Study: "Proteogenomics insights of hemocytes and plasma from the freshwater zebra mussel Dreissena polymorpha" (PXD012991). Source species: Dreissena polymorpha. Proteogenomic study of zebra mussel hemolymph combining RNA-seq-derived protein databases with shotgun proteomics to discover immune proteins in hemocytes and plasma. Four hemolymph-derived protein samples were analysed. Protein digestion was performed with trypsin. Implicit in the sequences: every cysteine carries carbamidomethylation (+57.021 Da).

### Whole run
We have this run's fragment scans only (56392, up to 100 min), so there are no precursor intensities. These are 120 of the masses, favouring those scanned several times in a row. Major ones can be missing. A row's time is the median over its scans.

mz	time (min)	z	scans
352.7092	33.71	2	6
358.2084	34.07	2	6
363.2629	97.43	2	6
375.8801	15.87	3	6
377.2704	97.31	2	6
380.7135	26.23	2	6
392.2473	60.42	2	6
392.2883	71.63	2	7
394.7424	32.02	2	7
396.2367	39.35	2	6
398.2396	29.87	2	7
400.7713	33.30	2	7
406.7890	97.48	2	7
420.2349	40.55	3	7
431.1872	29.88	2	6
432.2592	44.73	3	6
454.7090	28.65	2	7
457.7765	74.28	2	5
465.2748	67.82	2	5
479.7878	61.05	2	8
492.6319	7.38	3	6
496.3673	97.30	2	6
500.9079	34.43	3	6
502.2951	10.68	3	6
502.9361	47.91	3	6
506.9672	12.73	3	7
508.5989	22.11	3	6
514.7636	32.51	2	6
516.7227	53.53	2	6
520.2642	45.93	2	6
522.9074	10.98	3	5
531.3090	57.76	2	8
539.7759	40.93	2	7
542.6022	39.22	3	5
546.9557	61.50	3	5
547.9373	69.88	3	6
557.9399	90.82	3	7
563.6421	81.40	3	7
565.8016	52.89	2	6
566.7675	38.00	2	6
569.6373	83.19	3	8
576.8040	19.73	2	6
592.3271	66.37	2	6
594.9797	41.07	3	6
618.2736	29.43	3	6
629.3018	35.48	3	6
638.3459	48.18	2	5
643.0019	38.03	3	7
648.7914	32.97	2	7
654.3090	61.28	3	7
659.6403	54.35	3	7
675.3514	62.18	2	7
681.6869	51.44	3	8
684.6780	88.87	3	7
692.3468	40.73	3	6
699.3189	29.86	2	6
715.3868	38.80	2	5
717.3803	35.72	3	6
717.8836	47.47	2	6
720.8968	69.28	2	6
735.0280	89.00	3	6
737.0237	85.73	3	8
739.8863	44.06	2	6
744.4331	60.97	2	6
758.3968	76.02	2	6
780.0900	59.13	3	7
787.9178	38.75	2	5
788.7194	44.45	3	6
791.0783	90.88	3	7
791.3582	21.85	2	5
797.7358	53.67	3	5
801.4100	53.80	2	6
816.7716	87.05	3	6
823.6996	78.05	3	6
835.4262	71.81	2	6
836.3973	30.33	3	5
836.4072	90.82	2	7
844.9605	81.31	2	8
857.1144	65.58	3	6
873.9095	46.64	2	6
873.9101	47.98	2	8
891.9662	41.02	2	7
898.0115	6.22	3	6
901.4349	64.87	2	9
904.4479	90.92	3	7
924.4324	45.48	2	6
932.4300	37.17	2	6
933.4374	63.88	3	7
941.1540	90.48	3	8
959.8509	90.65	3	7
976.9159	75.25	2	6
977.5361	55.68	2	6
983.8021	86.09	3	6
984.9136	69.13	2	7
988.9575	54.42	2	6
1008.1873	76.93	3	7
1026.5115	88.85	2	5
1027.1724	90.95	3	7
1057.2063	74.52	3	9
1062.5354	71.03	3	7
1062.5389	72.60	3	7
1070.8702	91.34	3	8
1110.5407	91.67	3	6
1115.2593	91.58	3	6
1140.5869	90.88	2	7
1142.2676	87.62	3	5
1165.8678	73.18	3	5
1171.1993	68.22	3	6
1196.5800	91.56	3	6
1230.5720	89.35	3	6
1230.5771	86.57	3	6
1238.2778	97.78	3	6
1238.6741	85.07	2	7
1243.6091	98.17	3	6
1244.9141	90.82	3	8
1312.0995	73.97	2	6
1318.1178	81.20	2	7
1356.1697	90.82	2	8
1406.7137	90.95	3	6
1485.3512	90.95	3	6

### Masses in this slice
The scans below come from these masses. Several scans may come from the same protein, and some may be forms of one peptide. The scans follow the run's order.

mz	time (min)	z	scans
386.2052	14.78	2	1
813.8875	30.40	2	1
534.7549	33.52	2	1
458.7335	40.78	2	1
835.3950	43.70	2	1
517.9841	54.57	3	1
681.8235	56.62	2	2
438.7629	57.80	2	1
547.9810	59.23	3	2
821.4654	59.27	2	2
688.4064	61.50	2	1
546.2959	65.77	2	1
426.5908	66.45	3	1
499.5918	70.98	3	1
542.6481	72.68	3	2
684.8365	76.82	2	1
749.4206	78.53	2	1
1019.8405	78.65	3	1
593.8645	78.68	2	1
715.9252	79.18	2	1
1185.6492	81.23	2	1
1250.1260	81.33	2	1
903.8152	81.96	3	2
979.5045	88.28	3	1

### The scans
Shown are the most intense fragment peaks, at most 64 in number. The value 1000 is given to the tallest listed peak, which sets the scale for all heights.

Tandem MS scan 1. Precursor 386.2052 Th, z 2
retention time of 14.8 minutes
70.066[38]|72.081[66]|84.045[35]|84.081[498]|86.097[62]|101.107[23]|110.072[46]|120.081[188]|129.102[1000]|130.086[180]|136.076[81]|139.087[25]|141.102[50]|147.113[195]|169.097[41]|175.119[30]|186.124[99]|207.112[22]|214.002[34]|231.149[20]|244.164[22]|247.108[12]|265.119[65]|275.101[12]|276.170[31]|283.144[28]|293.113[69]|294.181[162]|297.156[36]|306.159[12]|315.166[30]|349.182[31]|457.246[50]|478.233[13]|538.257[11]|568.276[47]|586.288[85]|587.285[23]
Interpretation: SAGVYFK
Reliability: 0.45
Protein: Sushi, von Willebrand factor type A, EGF and pentraxin domain-containing protein 1 (DPMN_072929, A0A9D4HA55), if the peptide is right
Assigned peaks: 72.081 -> imm. V | 84.081 -> imm. K-NH3 | 101.107 -> imm. K | 120.081 -> imm. F | 129.102 -> y1-H2O | 130.086 -> y1-NH3 | 136.076 -> imm. Y | 147.113 -> y1 | 276.170 -> y2-H2O | 294.181 -> y2 | 297.156 -> b4-H2O | 315.166 -> b4 | 457.246 -> y3 | 478.233 -> b5

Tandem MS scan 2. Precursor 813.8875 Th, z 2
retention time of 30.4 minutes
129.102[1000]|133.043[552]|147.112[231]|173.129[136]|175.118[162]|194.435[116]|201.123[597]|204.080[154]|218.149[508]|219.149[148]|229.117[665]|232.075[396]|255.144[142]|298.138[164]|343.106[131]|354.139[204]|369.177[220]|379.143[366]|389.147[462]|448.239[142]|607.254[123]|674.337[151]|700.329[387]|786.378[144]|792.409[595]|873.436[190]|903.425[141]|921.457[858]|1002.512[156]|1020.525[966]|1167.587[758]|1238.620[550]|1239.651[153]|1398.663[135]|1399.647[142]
Interpretation: VECAFVESKETEAK
Reliability: 0.99
Protein: Malate dehydrogenase (DPMN_015917, A0A9D4S426)
Assigned peaks: 129.102 -> y1-H2O | 133.043 -> imm. C(cam) | 147.112 -> y1 | 201.123 -> a2 | 204.080 -> internal CA-CO | 218.149 -> y2 | 229.117 -> b2 | 232.075 -> internal CA | 379.143 -> internal CAF | 389.147 -> b3 | 448.239 -> y4 | 607.254 -> b5 | 792.409 -> y7 | 921.457 -> y8 | 1002.512 -> y9-H2O | 1020.525 -> y9 | 1167.587 -> y10 | 1238.620 -> y11 | 1398.663 -> y12

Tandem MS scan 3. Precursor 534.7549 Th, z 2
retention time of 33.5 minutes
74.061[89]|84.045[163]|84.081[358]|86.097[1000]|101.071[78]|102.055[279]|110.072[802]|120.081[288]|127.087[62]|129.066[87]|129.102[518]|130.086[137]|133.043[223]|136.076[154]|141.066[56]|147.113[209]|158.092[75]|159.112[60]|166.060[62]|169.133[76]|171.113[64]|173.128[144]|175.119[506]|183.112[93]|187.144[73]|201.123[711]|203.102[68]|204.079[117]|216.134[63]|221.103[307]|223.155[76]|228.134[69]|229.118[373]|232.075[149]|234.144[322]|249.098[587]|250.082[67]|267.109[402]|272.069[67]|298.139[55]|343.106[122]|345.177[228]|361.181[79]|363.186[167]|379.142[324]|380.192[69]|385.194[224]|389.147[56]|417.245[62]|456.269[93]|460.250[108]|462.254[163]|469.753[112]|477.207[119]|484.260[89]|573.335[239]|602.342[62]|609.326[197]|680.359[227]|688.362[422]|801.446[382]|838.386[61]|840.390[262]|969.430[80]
Against scan 2, the neutral mass is about 558.27 Da lighter. Shared peaks include that scan's b2, b3 and y1. Shifted by that mass: scan 2's y7 to 234.144 (y2 here), y8 to 363.186 (y3 here), y9 to 462.254 (y4 here), y10 to 609.326 (y5 here), y11 to 680.359 (y6 here).
Interpretation: VECAFVESK
Reliability: 0.99
Protein: Malate dehydrogenase (DPMN_015917, A0A9D4S426)
Assigned peaks: 84.045 -> imm. E-H2O | 84.081 -> imm. K-NH3 | 102.055 -> imm. E | 120.081 -> imm. F | 129.102 -> y1-H2O | 130.086 -> y1-NH3 | 133.043 -> imm. C(cam) | 147.113 -> y1 | 201.123 -> a2 | 216.134 -> y2-H2O | 229.118 -> b2 | 234.144 -> y2 | 345.177 -> y3-H2O | 363.186 -> y3 | 379.142 -> internal CAF | 389.147 -> b3 | 462.254 -> y4 | 609.326 -> y5 | 680.359 -> y6 | 840.390 -> y7 | 969.430 -> y8

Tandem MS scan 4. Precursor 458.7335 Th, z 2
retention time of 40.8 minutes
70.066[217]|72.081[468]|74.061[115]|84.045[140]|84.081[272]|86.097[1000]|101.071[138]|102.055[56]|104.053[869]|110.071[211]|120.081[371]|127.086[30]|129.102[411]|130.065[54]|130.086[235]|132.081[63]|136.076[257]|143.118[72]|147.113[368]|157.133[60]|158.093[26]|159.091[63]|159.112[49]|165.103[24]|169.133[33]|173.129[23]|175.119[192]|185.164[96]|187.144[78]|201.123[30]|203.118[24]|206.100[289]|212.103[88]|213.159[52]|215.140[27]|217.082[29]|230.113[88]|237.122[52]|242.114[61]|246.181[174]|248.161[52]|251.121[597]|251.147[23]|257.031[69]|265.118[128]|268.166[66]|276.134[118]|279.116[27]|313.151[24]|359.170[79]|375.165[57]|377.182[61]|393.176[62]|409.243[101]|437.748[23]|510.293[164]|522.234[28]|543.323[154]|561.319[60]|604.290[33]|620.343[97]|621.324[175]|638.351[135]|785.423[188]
Interpretation: MFQTYVK
Reliability: 0.99
Protein: Phosphotransferase (DPMN_066707, A0A9D3YXX0)
Assigned peaks: 72.081 -> imm. V | 74.061 -> imm. T | 84.045 -> imm. Q-NH3 | 84.081 -> imm. K-NH3 | 101.071 -> imm. Q | 104.053 -> imm. M | 120.081 -> imm. F | 129.102 -> y1-H2O | 130.086 -> y1-NH3 | 136.076 -> imm. Y | 147.113 -> y1 | 212.103 -> internal QT-H2O | 230.113 -> internal QT | 237.122 -> internal TY-CO | 246.181 -> y2 | 251.121 -> a2 | 265.118 -> internal TY | 276.134 -> internal FQ | 279.116 -> b2 | 359.170 -> internal FQT-H2O | 375.165 -> internal QTY-H2O | 377.182 -> internal FQT | 393.176 -> internal QTY | 409.243 -> y3 | 510.293 -> y4 | 620.343 -> y5-H2O | 621.324 -> y5-NH3 | 638.351 -> y5 | 785.423 -> y6

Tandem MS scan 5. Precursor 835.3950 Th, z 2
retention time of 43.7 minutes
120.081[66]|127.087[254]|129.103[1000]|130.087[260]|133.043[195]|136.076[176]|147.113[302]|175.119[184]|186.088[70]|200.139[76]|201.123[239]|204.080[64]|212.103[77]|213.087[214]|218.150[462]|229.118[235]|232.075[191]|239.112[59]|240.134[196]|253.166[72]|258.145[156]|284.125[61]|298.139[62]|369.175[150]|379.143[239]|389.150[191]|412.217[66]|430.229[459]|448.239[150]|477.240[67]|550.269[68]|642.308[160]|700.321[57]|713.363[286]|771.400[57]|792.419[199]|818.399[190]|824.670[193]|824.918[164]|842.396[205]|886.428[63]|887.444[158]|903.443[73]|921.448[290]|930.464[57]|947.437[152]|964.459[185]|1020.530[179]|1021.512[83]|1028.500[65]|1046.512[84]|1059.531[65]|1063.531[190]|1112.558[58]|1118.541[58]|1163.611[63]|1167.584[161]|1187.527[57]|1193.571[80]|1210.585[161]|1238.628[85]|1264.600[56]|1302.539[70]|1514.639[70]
Interpretation: unidentified

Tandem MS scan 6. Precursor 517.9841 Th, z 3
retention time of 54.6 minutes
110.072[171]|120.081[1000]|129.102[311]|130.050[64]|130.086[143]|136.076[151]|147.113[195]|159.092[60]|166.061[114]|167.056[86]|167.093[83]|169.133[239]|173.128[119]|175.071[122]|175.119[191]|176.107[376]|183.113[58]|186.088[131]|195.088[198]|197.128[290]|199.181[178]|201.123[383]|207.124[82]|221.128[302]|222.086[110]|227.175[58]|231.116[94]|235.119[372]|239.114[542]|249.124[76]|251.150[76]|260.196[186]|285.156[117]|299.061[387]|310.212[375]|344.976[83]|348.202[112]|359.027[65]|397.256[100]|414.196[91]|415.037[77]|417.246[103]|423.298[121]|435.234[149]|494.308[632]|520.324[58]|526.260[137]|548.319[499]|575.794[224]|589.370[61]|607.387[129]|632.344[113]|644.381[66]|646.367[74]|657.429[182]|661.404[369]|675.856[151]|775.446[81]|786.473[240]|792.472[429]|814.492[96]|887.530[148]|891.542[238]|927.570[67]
Interpretation: THPVLIVGQLPHLK
Reliability: 0.99
Protein: Cytosol aminopeptidase domain-containing protein (DPMN_170265, A0A9D4DXI0)
Assigned peaks: 110.072 -> imm. H | 129.102 -> y1-H2O | 130.086 -> y1-NH3 | 147.113 -> y1 | 239.114 -> b2 | 260.196 -> y2 | 285.156 -> internal VGQ | 310.212 -> internal PVL | 348.202 -> internal LPH | 397.256 -> y3 | 423.298 -> internal PVLI | 435.234 -> b4 | 494.308 -> y4 | 520.324 -> a5 | 548.319 -> b5 | 607.387 -> y5 | 661.404 -> b6 | 775.446 -> y7-NH3 | 792.472 -> y7 | 891.542 -> y8

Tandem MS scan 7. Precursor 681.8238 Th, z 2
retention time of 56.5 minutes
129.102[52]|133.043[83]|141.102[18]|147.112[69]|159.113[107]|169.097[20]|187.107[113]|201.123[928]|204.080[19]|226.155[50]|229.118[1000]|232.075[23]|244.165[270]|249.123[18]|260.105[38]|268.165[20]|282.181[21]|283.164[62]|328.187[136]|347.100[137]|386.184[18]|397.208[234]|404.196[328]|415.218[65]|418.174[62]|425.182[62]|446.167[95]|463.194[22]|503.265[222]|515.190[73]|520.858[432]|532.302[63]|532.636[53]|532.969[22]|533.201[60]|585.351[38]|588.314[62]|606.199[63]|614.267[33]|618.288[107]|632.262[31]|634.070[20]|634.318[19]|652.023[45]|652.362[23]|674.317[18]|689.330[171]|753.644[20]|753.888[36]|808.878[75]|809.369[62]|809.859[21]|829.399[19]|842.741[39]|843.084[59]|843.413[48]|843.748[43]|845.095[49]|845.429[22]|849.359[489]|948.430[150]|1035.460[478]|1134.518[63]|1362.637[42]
Interpretation: DLVSVCADVCPK
Reliability: 0.99
Protein: Malate dehydrogenase (DPMN_015917, A0A9D4S426)
Assigned peaks: 129.102 -> y1-H2O | 133.043 -> imm. C(cam) | 147.112 -> y1 | 159.113 -> internal VS-CO | 169.097 -> internal VS-H2O | 187.107 -> internal VS | 201.123 -> a2 | 204.080 -> internal CA-CO | 226.155 -> y2-H2O | 229.118 -> b2 | 232.075 -> internal CA | 244.165 -> y2 | 260.105 -> internal VC | 328.187 -> b3 | 347.100 -> internal CAD | 386.184 -> y3-H2O | 397.208 -> b4-H2O | 404.196 -> y3 | 415.218 -> b4 | 418.174 -> internal SVCA | 425.182 -> y7++ | 446.167 -> internal VCAD | 503.265 -> y4 | 618.288 -> y5 | 674.317 -> b6 | 689.330 -> y6 | 849.359 -> y7 | 948.430 -> y8 | 1035.460 -> y9 | 1134.518 -> y10 | 1362.637 -> precursor

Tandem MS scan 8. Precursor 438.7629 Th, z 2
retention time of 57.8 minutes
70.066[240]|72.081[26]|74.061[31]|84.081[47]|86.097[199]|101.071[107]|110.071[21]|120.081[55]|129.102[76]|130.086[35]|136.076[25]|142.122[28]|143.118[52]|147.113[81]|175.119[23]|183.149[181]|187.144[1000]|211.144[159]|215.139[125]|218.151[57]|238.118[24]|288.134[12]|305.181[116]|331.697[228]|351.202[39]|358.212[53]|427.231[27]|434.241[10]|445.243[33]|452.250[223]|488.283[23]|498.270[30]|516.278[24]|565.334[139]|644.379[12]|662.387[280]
Interpretation: TLPLFSAK
Reliability: 0.99
Protein: Cytosol aminopeptidase domain-containing protein (DPMN_170265, A0A9D4DXI0)
Assigned peaks: 70.066 -> imm. P | 74.061 -> a1 | 84.081 -> imm. K-NH3 | 86.097 -> imm. L/I | 120.081 -> imm. F | 129.102 -> y1-H2O | 130.086 -> y1-NH3 | 147.113 -> y1 | 183.149 -> internal LP-CO | 187.144 -> a2 | 211.144 -> internal LP | 215.139 -> b2 | 218.151 -> y2 | 305.181 -> y3 | 331.697 -> y6++ | 358.212 -> internal PLF | 434.241 -> y4-H2O | 445.243 -> internal PLFS | 452.250 -> y4 | 516.278 -> internal PLFSA | 565.334 -> y5 | 644.379 -> y6-H2O | 662.387 -> y6

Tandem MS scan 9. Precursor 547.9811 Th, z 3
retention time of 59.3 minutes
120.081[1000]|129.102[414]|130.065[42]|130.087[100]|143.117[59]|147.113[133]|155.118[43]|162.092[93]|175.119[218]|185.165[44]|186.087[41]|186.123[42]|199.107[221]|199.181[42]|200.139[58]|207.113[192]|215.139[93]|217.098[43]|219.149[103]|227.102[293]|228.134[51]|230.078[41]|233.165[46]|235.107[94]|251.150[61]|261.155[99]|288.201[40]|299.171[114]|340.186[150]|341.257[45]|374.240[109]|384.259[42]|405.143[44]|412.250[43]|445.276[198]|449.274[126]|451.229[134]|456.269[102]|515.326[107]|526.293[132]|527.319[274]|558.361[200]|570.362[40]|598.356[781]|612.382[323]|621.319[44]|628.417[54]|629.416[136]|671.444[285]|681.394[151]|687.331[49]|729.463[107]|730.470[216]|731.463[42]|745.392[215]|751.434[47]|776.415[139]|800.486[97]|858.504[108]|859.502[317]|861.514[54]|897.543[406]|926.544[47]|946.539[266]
Interpretation: KLVDAAM[Oxidation]PELLANIK
Reliability: 0.99
Protein: Malate dehydrogenase (DPMN_015917, A0A9D4S426)
Assigned peaks: 129.102 -> y1-H2O | 130.087 -> y1-NH3 | 147.113 -> y1 | 299.171 -> internal LAN | 340.186 -> internal PEL | 341.257 -> b3 | 374.240 -> y3 | 405.143 -> internal DAAM[Oxidation] | 445.276 -> y4 | 449.274 -> y8++ | 527.319 -> b5 | 558.361 -> y5 | 570.362 -> a6 | 598.356 -> b6 | 671.444 -> y6 | 681.394 -> b7-CH4SO | 745.392 -> b7 | 800.486 -> y7 | 897.543 -> y8

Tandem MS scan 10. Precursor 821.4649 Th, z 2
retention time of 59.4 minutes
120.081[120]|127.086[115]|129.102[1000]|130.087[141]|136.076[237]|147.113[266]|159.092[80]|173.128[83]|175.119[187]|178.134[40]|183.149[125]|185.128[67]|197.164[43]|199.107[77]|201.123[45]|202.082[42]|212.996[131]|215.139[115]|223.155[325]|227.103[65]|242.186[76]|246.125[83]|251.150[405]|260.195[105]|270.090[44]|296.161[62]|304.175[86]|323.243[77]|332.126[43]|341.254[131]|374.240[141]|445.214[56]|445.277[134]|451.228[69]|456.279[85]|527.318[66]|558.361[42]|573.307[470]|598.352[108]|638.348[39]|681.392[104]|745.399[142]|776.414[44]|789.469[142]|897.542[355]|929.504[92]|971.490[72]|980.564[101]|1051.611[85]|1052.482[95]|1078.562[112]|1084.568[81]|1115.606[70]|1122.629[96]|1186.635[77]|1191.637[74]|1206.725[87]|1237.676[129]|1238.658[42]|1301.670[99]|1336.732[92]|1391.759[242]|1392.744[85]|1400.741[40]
The same neutral mass as scan 9, in a different charge state and at about the same time. Recurring here: scan 9's b5, b6, b7, y1, y3, y4, y5 and y8.
Interpretation: KLVDAAM[Oxidation]PELLANIK
Reliability: 0.99
Protein: Malate dehydrogenase (DPMN_015917, A0A9D4S426)
Assigned peaks: 129.102 -> y1-H2O | 130.087 -> y1-NH3 | 147.113 -> y1 | 242.186 -> b2 | 260.195 -> y2 | 323.243 -> b3-H2O | 341.254 -> b3 | 374.240 -> y3 | 445.277 -> y4 | 456.279 -> b4 | 527.318 -> b5 | 558.361 -> y5 | 598.352 -> b6 | 638.348 -> internal PELLAN | 681.392 -> b7-CH4SO | 745.399 -> b7 | 789.469 -> precursor-CH4SO++ | 897.542 -> y8 | 971.490 -> b9 | 1051.611 -> y10-CH4SO | 1084.568 -> b10 | 1115.606 -> y10 | 1186.635 -> y11 | 1237.676 -> y12-CH4SO | 1301.670 -> y12 | 1400.741 -> y13

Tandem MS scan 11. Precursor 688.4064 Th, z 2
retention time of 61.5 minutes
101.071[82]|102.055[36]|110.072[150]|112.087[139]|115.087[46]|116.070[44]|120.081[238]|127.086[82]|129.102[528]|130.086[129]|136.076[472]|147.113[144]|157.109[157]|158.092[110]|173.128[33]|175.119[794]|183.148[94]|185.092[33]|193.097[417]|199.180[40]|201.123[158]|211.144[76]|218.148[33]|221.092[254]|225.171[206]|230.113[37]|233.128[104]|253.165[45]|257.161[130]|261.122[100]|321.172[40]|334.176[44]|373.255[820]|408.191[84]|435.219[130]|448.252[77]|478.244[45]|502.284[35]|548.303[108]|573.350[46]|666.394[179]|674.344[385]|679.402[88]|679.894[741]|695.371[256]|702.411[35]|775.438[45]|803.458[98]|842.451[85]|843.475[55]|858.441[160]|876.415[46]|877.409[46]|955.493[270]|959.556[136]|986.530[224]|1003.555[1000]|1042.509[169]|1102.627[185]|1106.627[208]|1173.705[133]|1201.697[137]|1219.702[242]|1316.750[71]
Interpretation: RLFGVTTLDVVR
Reliability: 0.99
Protein: Malate dehydrogenase (DPMN_015917, A0A9D4S426)
Assigned peaks: 112.087 -> imm. R-NH3 | 120.081 -> imm. F | 157.109 -> y1-H2O | 158.092 -> y1-NH3 | 173.128 -> internal VT-CO | 175.119 -> y1 | 201.123 -> internal VT | 253.165 -> b2-NH3 | 257.161 -> y2-NH3 | 373.255 -> y3 | 502.284 -> b9++ | 573.350 -> b5 | 679.402 -> precursor-H2O++ | 679.894 -> precursor-NH3++ | 702.411 -> y6 | 775.438 -> b7 | 803.458 -> y7 | 959.556 -> y9 | 986.530 -> b9-NH3 | 1003.555 -> b9 | 1102.627 -> b10 | 1106.627 -> y10 | 1173.705 -> a11 | 1201.697 -> b11 | 1219.702 -> y11
Apparently also in the isolation window: GYISPYFINSSK, charge 2, m/z 688.35; its peaks: 147.113 -> y1 | 221.092 -> b2 | 334.176 -> b3 | 435.219 -> y4 | 548.303 -> y5 | 695.371 -> y6 | 955.493 -> y8

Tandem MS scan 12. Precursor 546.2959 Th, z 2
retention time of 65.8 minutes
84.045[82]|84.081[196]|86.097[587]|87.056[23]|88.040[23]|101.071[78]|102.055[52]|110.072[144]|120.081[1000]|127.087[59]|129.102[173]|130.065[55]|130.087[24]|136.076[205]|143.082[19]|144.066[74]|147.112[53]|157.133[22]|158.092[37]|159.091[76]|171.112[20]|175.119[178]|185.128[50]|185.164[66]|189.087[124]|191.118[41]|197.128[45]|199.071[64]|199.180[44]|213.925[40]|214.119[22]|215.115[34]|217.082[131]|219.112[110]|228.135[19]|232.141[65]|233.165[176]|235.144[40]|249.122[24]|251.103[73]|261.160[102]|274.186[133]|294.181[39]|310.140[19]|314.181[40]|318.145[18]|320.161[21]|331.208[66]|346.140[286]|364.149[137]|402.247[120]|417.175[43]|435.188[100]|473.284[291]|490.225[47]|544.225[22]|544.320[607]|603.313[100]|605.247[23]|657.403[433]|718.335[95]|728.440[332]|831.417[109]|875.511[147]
Interpretation: DTFALAAAVGR
Reliability: 0.99
Protein: Cytosol aminopeptidase domain-containing protein (DPMN_170265, A0A9D4DXI0)
Assigned peaks: 86.097 -> imm. L/I | 88.040 -> a1 | 120.081 -> imm. F | 143.082 -> internal AA | 157.133 -> internal AL-CO | 158.092 -> y1-NH3 | 171.112 -> internal AV | 175.119 -> y1 | 185.128 -> internal AL | 189.087 -> a2 | 191.118 -> internal FA-CO | 199.071 -> b2-H2O | 214.119 -> internal AAA | 215.115 -> y2-NH3 | 217.082 -> b2 | 219.112 -> internal FA | 228.135 -> internal AVG | 232.141 -> y2 | 249.122 -> internal TF | 314.181 -> y3-NH3 | 320.161 -> internal TFA | 331.208 -> y3 | 346.140 -> b3-H2O | 364.149 -> b3 | 402.247 -> y4 | 417.175 -> b4-H2O | 435.188 -> b4 | 473.284 -> y5 | 544.320 -> y6 | 657.403 -> y7 | 728.440 -> y8 | 875.511 -> y9

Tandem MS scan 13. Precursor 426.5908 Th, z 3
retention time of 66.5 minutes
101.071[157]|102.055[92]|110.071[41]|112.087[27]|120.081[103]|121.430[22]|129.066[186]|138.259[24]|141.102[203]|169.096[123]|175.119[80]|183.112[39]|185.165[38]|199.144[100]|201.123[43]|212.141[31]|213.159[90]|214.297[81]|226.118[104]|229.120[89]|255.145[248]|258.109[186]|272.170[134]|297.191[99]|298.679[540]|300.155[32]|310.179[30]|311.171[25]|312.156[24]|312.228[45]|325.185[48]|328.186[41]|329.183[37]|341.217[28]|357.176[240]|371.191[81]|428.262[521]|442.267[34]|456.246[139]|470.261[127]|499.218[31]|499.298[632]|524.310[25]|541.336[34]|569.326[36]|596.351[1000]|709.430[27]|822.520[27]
Interpretation: GAEVVLIPAGVPR
Reliability: 0.99
Protein: Malate dehydrogenase (DPMN_015917, A0A9D4S426)
Assigned peaks: 101.071 -> a2 | 102.055 -> imm. E | 112.087 -> imm. R-NH3 | 129.066 -> b2 | 141.102 -> internal PA-CO | 169.096 -> internal PA | 175.119 -> y1 | 185.165 -> internal VL-CO | 199.144 -> internal VV | 201.123 -> internal EV-CO | 213.159 -> internal VL | 226.118 -> internal PAG | 229.120 -> internal EV | 255.145 -> y2-NH3 | 258.109 -> b3 | 272.170 -> y2 | 298.679 -> y6++ | 300.155 -> internal AEV | 310.179 -> internal EVV-H2O | 312.228 -> internal VVL | 325.185 -> internal PAGV | 328.186 -> internal EVV | 329.183 -> a4 | 357.176 -> b4 | 428.262 -> y4 | 456.246 -> b5 | 499.298 -> y5 | 541.336 -> a6 | 569.326 -> b6 | 596.351 -> y6 | 709.430 -> y7 | 822.520 -> y8

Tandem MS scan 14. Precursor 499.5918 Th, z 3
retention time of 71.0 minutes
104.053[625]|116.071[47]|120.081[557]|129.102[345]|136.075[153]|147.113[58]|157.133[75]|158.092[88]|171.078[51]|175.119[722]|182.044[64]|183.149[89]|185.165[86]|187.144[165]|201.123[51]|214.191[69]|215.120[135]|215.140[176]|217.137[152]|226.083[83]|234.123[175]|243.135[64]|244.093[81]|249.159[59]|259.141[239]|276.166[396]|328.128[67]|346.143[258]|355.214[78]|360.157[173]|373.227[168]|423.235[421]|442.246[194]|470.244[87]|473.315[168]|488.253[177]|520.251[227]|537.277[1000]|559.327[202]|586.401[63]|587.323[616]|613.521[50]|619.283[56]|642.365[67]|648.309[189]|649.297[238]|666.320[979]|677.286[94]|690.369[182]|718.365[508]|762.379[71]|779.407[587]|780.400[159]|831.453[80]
Interpretation: KLMDVMLENFTR
Reliability: 0.99
Protein: Phosphotransferase (DPMN_066707, A0A9D3YXX0)
Assigned peaks: 104.053 -> imm. M | 120.081 -> imm. F | 158.092 -> y1-NH3 | 175.119 -> y1 | 214.191 -> a2 | 215.140 -> internal LE-CO | 226.083 -> internal EN-H2O | 243.135 -> internal LE | 244.093 -> internal EN | 259.141 -> y2-NH3 | 276.166 -> y2 | 346.143 -> internal MDV | 355.214 -> b3-H2O | 360.157 -> internal LMD | 373.227 -> b3 | 423.235 -> y3 | 470.244 -> b4-H2O | 488.253 -> b4 | 520.251 -> y4-NH3 | 537.277 -> y4 | 559.327 -> a5 | 587.323 -> b5 | 619.283 -> y10-H2O++ | 648.309 -> y5-H2O | 649.297 -> y5-NH3 | 666.320 -> y5 | 690.369 -> a6 | 718.365 -> b6 | 762.379 -> y6-NH3 | 779.407 -> y6 | 831.453 -> b7

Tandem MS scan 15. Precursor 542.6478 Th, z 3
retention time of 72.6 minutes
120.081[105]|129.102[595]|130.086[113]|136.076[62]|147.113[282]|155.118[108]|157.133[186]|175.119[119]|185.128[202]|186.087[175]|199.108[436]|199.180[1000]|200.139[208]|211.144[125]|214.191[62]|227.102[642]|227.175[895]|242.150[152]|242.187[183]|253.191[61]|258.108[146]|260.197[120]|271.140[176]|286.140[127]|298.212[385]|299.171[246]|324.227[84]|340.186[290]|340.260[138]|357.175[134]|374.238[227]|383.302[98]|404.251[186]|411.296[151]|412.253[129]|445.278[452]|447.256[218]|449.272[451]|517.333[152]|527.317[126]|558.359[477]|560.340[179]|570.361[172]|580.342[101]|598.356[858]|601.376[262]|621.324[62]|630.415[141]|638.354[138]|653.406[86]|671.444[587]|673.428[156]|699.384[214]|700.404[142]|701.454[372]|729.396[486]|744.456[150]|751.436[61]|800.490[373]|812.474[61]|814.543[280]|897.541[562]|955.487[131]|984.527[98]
Relative to scan 10, the neutral mass is about 15.99 Da lighter. Shared peaks include scan 10's b5, b6, y1, y2, y3, y4, y5 and y8. Moved by the same mass: that scan's b7 to 729.396, b9 to 955.487.
Interpretation: KLVDAAMPELLANIK
Reliability: 0.99
Protein: Malate dehydrogenase (DPMN_015917, A0A9D4S426)
Assigned peaks: 129.102 -> y1-H2O | 130.086 -> y1-NH3 | 147.113 -> y1 | 214.191 -> a2 | 242.187 -> b2 | 258.108 -> internal DAA | 260.197 -> y2 | 286.140 -> internal VDA | 298.212 -> internal LLA | 299.171 -> internal LAN | 324.227 -> b3-NH3 | 340.186 -> internal PEL | 357.175 -> internal VDAA | 374.238 -> y3 | 412.253 -> internal LLAN | 445.278 -> y4 | 449.272 -> y8++ | 527.317 -> b5 | 558.359 -> y5 | 570.361 -> a6 | 580.342 -> b6-H2O | 598.356 -> b6 | 638.354 -> internal PELLAN | 671.444 -> y6 | 729.396 -> b7 | 800.490 -> y7 | 897.541 -> y8 | 955.487 -> b9

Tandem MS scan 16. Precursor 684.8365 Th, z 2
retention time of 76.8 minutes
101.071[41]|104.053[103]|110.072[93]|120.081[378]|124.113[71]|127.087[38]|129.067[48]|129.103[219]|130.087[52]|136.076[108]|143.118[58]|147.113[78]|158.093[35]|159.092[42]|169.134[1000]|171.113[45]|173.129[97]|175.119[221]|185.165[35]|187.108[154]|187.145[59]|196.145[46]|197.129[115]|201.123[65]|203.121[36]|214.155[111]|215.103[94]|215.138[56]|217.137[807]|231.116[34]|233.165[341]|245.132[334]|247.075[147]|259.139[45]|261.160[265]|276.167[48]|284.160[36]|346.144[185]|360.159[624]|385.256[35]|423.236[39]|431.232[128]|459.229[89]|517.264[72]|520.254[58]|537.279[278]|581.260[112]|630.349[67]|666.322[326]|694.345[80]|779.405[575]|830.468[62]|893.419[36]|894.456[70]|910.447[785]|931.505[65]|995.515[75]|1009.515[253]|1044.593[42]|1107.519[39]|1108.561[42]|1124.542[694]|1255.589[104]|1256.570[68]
Against scan 14, the neutral mass is about 128.10 Da lighter. Recurring here: scan 14's y1, y2, y3, y4, y5 and y6. Moved by the same mass: that scan's b3 to 245.132 (b2 here), b4 to 360.159 (b3 here), b5 to 459.229 (b4 here).
Interpretation: LMDVMLENFTR
Reliability: 0.99
Protein: Phosphotransferase (DPMN_066707, A0A9D3YXX0)
Assigned peaks: 104.053 -> imm. M | 120.081 -> imm. F | 158.093 -> y1-NH3 | 175.119 -> y1 | 187.108 -> internal DV-CO | 203.121 -> internal VM-CO | 215.103 -> internal DV | 217.137 -> a2 | 231.116 -> internal VM | 245.132 -> b2 | 247.075 -> internal MD | 259.139 -> y2-NH3 | 276.167 -> y2 | 346.144 -> internal MDV | 360.159 -> b3 | 423.236 -> y3 | 431.232 -> a4 | 459.229 -> b4 | 520.254 -> y4-NH3 | 537.279 -> y4 | 666.322 -> y5 | 779.405 -> y6 | 893.419 -> y7-NH3 | 910.447 -> y7 | 1009.515 -> y8 | 1107.519 -> y9-NH3 | 1124.542 -> y9 | 1255.589 -> y10

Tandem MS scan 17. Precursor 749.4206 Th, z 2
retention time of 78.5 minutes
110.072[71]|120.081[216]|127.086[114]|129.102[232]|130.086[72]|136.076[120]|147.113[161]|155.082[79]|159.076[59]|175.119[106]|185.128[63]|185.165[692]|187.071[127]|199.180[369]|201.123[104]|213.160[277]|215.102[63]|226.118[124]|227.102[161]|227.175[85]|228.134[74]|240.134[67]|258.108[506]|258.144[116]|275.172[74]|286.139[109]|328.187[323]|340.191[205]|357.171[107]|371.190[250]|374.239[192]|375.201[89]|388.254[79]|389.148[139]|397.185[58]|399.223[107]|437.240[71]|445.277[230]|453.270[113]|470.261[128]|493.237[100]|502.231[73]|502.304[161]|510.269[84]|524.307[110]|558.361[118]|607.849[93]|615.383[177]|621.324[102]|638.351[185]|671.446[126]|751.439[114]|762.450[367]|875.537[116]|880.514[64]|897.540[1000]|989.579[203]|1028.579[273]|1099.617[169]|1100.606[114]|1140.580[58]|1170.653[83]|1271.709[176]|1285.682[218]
Compared with scan 15, this peptide measures about 128.09 Da lighter. The peaks in common include scan 15's y1, y3, y4, y5, y6 and y8. Shifted by that mass: scan 15's b5 to 399.223 (b4 here), b6 to 470.261 (b5 here).
Interpretation: LVDAAMPELLANIK
Reliability: 0.99
Protein: Malate dehydrogenase (DPMN_015917, A0A9D4S426)
Assigned peaks: 129.102 -> y1-H2O | 130.086 -> y1-NH3 | 147.113 -> y1 | 185.165 -> a2 | 213.160 -> b2 | 258.108 -> internal DAA | 286.139 -> internal VDA | 328.187 -> b3 | 374.239 -> y3 | 389.148 -> internal DAAM | 399.223 -> b4 | 445.277 -> y4 | 453.270 -> internal PELL | 470.261 -> b5 | 524.307 -> internal PELLA | 558.361 -> y5 | 638.351 -> internal PELLAN | 671.446 -> y6 | 880.514 -> y8-NH3 | 897.540 -> y8 | 1028.579 -> y9 | 1099.617 -> y10 | 1170.653 -> y11 | 1285.682 -> y12

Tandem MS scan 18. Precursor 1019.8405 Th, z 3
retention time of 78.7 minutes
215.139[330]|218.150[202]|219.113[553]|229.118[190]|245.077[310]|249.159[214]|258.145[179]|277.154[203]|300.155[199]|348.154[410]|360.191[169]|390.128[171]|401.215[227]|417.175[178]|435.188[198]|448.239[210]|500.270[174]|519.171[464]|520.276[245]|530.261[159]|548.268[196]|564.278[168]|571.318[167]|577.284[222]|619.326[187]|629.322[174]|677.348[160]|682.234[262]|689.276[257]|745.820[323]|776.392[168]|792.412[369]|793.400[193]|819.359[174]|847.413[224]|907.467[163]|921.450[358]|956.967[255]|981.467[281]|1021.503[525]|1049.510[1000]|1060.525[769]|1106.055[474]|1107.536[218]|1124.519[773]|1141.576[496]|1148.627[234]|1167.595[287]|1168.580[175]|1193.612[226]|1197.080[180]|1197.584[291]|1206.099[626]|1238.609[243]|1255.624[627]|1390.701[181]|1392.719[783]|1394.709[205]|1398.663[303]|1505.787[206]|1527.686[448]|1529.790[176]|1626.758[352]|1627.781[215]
Compared with scan 2, this peptide measures about 1430.74 Da heavier. Shared peaks include scan 2's y2, y4, y7, y8, y10, y11 and y12.
Interpretation: FAESLVEAIGGATGKVECAFVESKETEAK
Reliability: 0.99
Protein: Malate dehydrogenase (DPMN_015917, A0A9D4S426)
Assigned peaks: 218.150 -> y2 | 219.113 -> b2 | 229.118 -> internal VE | 258.145 -> internal KE | 300.155 -> internal VEA | 348.154 -> b3 | 417.175 -> b4-H2O | 435.188 -> b4 | 448.239 -> y4 | 520.276 -> a5 | 530.261 -> b5-H2O | 548.268 -> b5 | 577.284 -> y5 | 629.322 -> b6-H2O | 776.392 -> b7 | 792.412 -> y7 | 847.413 -> b8 | 921.450 -> y8 | 956.967 -> y17++ | 1049.510 -> y20++ | 1060.525 -> b21-NH3++ | 1106.055 -> y21++ | 1141.576 -> y22++ | 1167.595 -> y10 | 1168.580 -> b23-NH3++ | 1197.080 -> y23-H2O++ | 1197.584 -> y23-NH3++ | 1206.099 -> y23++ | 1238.609 -> y11 | 1255.624 -> y24++ | 1398.663 -> y12 | 1527.686 -> y13 | 1626.758 -> y14

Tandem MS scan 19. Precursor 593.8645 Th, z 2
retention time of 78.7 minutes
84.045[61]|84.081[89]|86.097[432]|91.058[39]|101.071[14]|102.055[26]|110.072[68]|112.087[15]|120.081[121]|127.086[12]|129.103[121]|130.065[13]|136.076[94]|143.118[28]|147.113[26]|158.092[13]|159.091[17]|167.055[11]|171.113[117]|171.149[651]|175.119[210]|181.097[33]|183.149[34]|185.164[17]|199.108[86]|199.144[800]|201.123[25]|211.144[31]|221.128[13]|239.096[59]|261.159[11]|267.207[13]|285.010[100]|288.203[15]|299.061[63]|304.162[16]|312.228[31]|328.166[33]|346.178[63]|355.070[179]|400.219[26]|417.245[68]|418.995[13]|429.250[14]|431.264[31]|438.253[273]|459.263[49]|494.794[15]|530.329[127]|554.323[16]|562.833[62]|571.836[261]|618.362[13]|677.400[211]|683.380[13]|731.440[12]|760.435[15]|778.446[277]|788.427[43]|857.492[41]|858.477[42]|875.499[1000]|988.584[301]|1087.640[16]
Interpretation: VVIVM[Oxidation]LVLER
Reliability: 0.70
Protein: ABC transmembrane type-1 domain-containing protein (DPMN_152986, A0A9D4FKM2), if the peptide is right
Assigned peaks: 84.045 -> imm. E-H2O | 86.097 -> imm. L/I | 102.055 -> imm. E | 112.087 -> imm. R-NH3 | 158.092 -> y1-NH3 | 171.149 -> a2 | 175.119 -> y1 | 199.144 -> b2 | 304.162 -> y2 | 312.228 -> b3 | 400.219 -> y3-NH3 | 417.245 -> y3 | 429.250 -> y7-H2O++ | 438.253 -> y7++ | 459.263 -> internal VIVM[Oxidation] | 494.794 -> y8++ | 857.492 -> y7-H2O | 858.477 -> y7-NH3 | 875.499 -> y7 | 988.584 -> y8 | 1087.640 -> y9

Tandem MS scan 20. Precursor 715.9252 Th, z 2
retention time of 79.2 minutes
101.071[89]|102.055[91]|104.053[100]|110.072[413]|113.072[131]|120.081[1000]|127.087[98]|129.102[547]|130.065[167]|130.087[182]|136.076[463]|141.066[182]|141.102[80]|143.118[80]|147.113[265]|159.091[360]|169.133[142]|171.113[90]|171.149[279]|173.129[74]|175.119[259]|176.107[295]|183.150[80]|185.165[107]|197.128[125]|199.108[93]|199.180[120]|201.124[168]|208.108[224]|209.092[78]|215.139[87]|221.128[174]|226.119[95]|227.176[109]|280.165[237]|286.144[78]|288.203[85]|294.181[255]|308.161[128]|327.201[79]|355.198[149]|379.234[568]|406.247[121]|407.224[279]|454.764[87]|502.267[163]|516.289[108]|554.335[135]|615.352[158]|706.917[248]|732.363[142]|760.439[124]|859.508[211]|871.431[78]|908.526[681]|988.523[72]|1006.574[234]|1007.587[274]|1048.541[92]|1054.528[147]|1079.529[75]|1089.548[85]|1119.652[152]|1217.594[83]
Interpretation: QPVVVPTGVFIFK
Reliability: 0.99
Protein: Enoyl-[acyl-carrier-protein] reductase, mitochondrial (DPMN_128372, A0A9D4H3S2)
Assigned peaks: 101.071 -> a1 | 120.081 -> imm. F | 129.102 -> y1-H2O | 130.087 -> y1-NH3 | 147.113 -> y1 | 208.108 -> b2-H2O | 209.092 -> b2-NH3 | 226.119 -> b2 | 294.181 -> y2 | 308.161 -> b3-NH3 | 355.198 -> internal VPTG | 406.247 -> y7++ | 407.224 -> b4-NH3 | 454.764 -> y8++ | 502.267 -> internal PTGVF | 554.335 -> y4 | 615.352 -> internal PTGVFI | 706.917 -> precursor-H2O++ | 760.439 -> b8-H2O | 859.508 -> b9-H2O | 908.526 -> y8 | 1006.574 -> b10-H2O | 1007.587 -> y9 | 1119.652 -> b11-H2O

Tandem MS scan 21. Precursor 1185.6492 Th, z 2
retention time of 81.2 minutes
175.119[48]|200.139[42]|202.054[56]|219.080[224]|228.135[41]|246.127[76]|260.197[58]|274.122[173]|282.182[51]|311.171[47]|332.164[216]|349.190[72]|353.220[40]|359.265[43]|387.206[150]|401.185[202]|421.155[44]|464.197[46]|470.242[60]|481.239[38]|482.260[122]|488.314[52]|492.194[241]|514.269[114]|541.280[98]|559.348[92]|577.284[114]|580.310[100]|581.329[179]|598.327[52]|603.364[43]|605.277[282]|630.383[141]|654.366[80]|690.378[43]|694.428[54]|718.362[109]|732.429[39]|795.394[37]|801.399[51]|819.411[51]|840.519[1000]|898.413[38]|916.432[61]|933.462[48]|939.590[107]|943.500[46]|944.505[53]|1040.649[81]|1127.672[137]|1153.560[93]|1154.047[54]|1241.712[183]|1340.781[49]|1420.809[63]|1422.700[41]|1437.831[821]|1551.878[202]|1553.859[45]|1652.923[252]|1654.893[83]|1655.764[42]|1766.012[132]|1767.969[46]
Interpretation: AM[Oxidation]ICIITNPVNSTVPIAAEVLK
Reliability: 0.90
Protein: Malate dehydrogenase (DPMN_015917, A0A9D4S426)
Assigned peaks: 219.080 -> b2 | 246.127 -> internal IC-CO | 260.197 -> y2 | 274.122 -> internal IC | 282.182 -> internal PIA | 311.171 -> internal NPV | 332.164 -> b3 | 353.220 -> internal PIAA | 359.265 -> y3 | 387.206 -> internal ICI | 421.155 -> internal M[Oxidation]IC | 464.197 -> a4 | 482.260 -> internal PIAAE | 488.314 -> y4 | 492.194 -> b4 | 541.280 -> b5-CH4SO | 559.348 -> y5 | 577.284 -> a5 | 581.329 -> internal PIAAEV | 605.277 -> b5 | 630.383 -> y6 | 654.366 -> b6-CH4SO | 718.362 -> b6 | 801.399 -> b7-H2O | 819.411 -> b7 | 840.519 -> y8 | 916.432 -> b8-NH3 | 933.462 -> b8 | 939.590 -> y9 | 1127.672 -> y11 | 1241.712 -> y12 | 1340.781 -> y13 | 1420.809 -> y14-NH3 | 1437.831 -> y14 | 1551.878 -> y15 | 1652.923 -> y16 | 1766.012 -> y17

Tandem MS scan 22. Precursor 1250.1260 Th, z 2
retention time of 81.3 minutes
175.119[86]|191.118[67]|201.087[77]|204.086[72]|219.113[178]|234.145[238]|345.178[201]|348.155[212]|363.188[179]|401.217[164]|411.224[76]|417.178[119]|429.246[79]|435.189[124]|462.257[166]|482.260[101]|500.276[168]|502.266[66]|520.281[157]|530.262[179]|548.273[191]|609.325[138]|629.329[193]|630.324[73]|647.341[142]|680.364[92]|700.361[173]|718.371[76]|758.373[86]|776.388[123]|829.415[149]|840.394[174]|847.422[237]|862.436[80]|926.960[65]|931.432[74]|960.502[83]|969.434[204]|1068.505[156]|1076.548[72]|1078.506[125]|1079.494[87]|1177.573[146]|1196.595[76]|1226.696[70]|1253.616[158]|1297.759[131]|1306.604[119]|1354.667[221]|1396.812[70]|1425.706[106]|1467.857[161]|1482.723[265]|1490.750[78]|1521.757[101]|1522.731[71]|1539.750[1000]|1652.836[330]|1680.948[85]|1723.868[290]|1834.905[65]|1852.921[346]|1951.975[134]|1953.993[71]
Relative to scan 18, the neutral mass is about 558.26 Da lighter. The peaks in common include that scan's b2, b3, b4, b5, b7 and b8. Moved by the same mass: scan 18's y7 to 234.145 (y2 here), y8 to 363.188 (y3 here), y10 to 609.325 (y5 here), y12 to 840.394 (y7 here), y13 to 969.434 (y8 here).
Interpretation: FAESLVEAIGGATGKVECAFVESK
Reliability: 0.99
Protein: Malate dehydrogenase (DPMN_015917, A0A9D4S426)
Assigned peaks: 191.118 -> a2 | 201.087 -> internal AE | 219.113 -> b2 | 234.145 -> y2 | 345.178 -> y3-H2O | 348.155 -> b3 | 363.188 -> y3 | 417.178 -> b4-H2O | 435.189 -> b4 | 462.257 -> y4 | 520.281 -> a5 | 530.262 -> b5-H2O | 548.273 -> b5 | 609.325 -> y5 | 629.329 -> b6-H2O | 647.341 -> b6 | 680.364 -> y6 | 758.373 -> b7-H2O | 776.388 -> b7 | 829.415 -> b8-H2O | 840.394 -> y7 | 847.422 -> b8 | 862.436 -> y17++ | 926.960 -> y18++ | 960.502 -> b9 | 969.434 -> y8 | 1068.505 -> y9 | 1076.548 -> y21++ | 1196.595 -> y10 | 1253.616 -> y11 | 1354.667 -> y12 | 1425.706 -> y13 | 1482.723 -> y14 | 1522.731 -> y15-NH3 | 1539.750 -> y15 | 1652.836 -> y16 | 1723.868 -> y17 | 1834.905 -> y18-H2O | 1852.921 -> y18 | 1951.975 -> y19

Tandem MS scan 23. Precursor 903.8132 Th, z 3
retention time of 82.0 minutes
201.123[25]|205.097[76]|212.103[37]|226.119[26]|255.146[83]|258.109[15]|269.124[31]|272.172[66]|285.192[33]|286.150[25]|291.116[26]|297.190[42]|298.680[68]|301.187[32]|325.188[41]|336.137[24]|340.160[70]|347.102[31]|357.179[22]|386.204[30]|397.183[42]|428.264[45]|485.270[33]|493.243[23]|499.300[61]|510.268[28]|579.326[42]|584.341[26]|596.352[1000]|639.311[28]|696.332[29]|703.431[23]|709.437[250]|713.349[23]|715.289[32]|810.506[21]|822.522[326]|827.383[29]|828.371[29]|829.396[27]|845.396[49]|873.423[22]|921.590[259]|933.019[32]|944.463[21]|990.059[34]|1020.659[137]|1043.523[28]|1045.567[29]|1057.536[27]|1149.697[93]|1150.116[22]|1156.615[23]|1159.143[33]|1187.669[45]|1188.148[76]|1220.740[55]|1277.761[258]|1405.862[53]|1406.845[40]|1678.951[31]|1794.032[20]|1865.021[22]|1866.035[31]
Relative to scan 13, this peptide measures about 1431.67 Da heavier. The peaks in common include scan 13's y2, y4, y5, y6, y6++, y7 and y8.
Interpretation: GFMGPNQLADCLKGAEVVLIPAGVPR
Reliability: 0.99
Protein: Malate dehydrogenase (DPMN_015917, A0A9D4S426)
Assigned peaks: 205.097 -> b2 | 212.103 -> internal PN | 226.119 -> internal PAG | 255.146 -> y2-NH3 | 258.109 -> internal GAE | 269.124 -> internal GPN | 272.172 -> y2 | 298.680 -> y6++ | 325.188 -> internal PAGV | 336.137 -> b3 | 340.160 -> internal PNQ | 347.102 -> internal ADC | 357.179 -> internal GAEV | 386.204 -> internal KGAE | 397.183 -> internal GPNQ | 428.264 -> y4 | 499.300 -> y5 | 579.326 -> y6-NH3 | 596.352 -> y6 | 639.311 -> internal PNQLAD | 703.431 -> y14++ | 709.437 -> y7 | 715.289 -> b7-NH3 | 822.522 -> y8 | 827.383 -> b8-H2O | 828.371 -> b8-NH3 | 845.396 -> b8 | 921.590 -> y9 | 933.019 -> y18++ | 944.463 -> b18++ | 1020.659 -> y10 | 1057.536 -> b20++ | 1149.697 -> y11 | 1159.143 -> y22++ | 1220.740 -> y12 | 1277.761 -> y13 | 1405.862 -> y14 | 1678.951 -> y16 | 1865.021 -> y18 | 1866.035 -> y18 M+1

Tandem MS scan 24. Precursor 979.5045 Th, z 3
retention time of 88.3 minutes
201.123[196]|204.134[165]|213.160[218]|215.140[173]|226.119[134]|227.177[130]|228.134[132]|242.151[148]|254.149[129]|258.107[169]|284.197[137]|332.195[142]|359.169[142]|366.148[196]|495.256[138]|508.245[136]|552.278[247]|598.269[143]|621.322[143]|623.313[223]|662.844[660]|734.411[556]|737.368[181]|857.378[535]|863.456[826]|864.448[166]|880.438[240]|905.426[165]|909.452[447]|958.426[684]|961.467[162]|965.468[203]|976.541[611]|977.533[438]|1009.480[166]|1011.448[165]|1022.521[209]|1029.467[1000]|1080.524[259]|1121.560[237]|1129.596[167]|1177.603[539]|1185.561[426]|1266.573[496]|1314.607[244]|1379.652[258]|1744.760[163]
Interpretation: LIPPPSELIELSNFAEGVATSM[Oxidation]AGYQGK as its M+1 isotope
Reliability: 0.85
Protein: Enoyl-[acyl-carrier-protein] reductase, mitochondrial (DPMN_128372, A0A9D4H3S2)
Assigned peaks: 204.134 -> y2 | 227.177 -> b2 | 228.134 -> internal GVA | 258.107 -> internal AEG | 332.195 -> y3 | 495.256 -> y4 | 552.278 -> y5 | 621.322 -> internal PPPSEL | 623.313 -> y6 | 734.411 -> b7 | 857.378 -> y8 | 958.426 -> y9 | 965.468 -> y10-CH4SO | 1011.448 -> y10-H2O | 1029.467 -> y10 | 1121.560 -> y12-CH4SO | 1185.561 -> y12 | 1314.607 -> y13

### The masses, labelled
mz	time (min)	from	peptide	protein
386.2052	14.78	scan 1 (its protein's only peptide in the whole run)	SAGVYFK (only a guess)	Sushi, von Willebrand factor type A, EGF and pentraxin domain-containing protein 1 (A0A9D4HA55), if the peptide is right (rests on one peptide)
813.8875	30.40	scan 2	VECAFVESKETEAK	Malate dehydrogenase (A0A9D4S426)
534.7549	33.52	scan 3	VECAFVESK	Malate dehydrogenase (A0A9D4S426)
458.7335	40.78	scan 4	MFQTYVK	Phosphotransferase (A0A9D3YXX0)
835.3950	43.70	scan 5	no label	-
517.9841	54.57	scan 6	THPVLIVGQLPHLK	Cytosol aminopeptidase domain-containing protein (A0A9D4DXI0)
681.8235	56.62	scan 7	DLVSVCADVCPK	Malate dehydrogenase (A0A9D4S426)
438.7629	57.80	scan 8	TLPLFSAK	Cytosol aminopeptidase domain-containing protein (A0A9D4DXI0)
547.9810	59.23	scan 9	KLVDAAM[Oxidation]PELLANIK	Malate dehydrogenase (A0A9D4S426)
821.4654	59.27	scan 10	KLVDAAM[Oxidation]PELLANIK	Malate dehydrogenase (A0A9D4S426)
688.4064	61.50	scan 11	RLFGVTTLDVVR	Malate dehydrogenase (A0A9D4S426)
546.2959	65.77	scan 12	DTFALAAAVGR	Cytosol aminopeptidase domain-containing protein (A0A9D4DXI0)
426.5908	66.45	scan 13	GAEVVLIPAGVPR	Malate dehydrogenase (A0A9D4S426)
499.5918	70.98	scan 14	KLMDVMLENFTR	Phosphotransferase (A0A9D3YXX0)
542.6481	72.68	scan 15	KLVDAAMPELLANIK	Malate dehydrogenase (A0A9D4S426)
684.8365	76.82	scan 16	LMDVMLENFTR	Phosphotransferase (A0A9D3YXX0)
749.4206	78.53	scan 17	LVDAAMPELLANIK	Malate dehydrogenase (A0A9D4S426)
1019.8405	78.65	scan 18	FAESLVEAIGGATGKVECAFVESKETEAK	Malate dehydrogenase (A0A9D4S426)
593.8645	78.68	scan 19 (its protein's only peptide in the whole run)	VVIVM[Oxidation]LVLER (uncertain)	ABC transmembrane type-1 domain-containing protein (A0A9D4FKM2), if the peptide is right (rests on one peptide)
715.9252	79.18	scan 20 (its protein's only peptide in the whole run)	QPVVVPTGVFIFK	Enoyl-[acyl-carrier-protein] reductase, mitochondrial (A0A9D4H3S2) (rests on one peptide)
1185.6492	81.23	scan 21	AM[Oxidation]ICIITNPVNSTVPIAAEVLK	Malate dehydrogenase (A0A9D4S426)
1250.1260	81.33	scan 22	FAESLVEAIGGATGKVECAFVESK	Malate dehydrogenase (A0A9D4S426)
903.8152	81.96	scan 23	GFMGPNQLADCLKGAEVVLIPAGVPR	Malate dehydrogenase (A0A9D4S426)
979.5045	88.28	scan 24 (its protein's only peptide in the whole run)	LIPPPSELIELSNFAEGVATSM[Oxidation]AGYQGK as its M+1 isotope	Enoyl-[acyl-carrier-protein] reductase, mitochondrial (A0A9D4H3S2) (rests on one peptide)

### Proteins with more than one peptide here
- Scans 2, 3, 7, 9, 10, 11, 13, 15, 17, 18, 21, 22 and 23: 11 peptides of Malate dehydrogenase (DPMN_015917, A0A9D4S426). These scans cover residues 79-104, 123-156, 165-176, 258-286 and 314-328 of its 337 residues.
- Scans 4, 14 and 16: 3 peptides of Phosphotransferase (DPMN_066707, A0A9D3YXX0). These scans cover residues 72-83 and 97-103 of its 378 residues.
- Scans 6, 8 and 12: 3 peptides of Cytosol aminopeptidase domain-containing protein (DPMN_170265, A0A9D4DXI0). These scans cover residues 18-31 and 117-135 of its 503 residues.
- Scans 20 and 24: 2 peptides of Enoyl-[acyl-carrier-protein] reductase, mitochondrial (DPMN_128372, A0A9D4H3S2). These scans cover residues 287-299 and 337-364 of its 374 residues.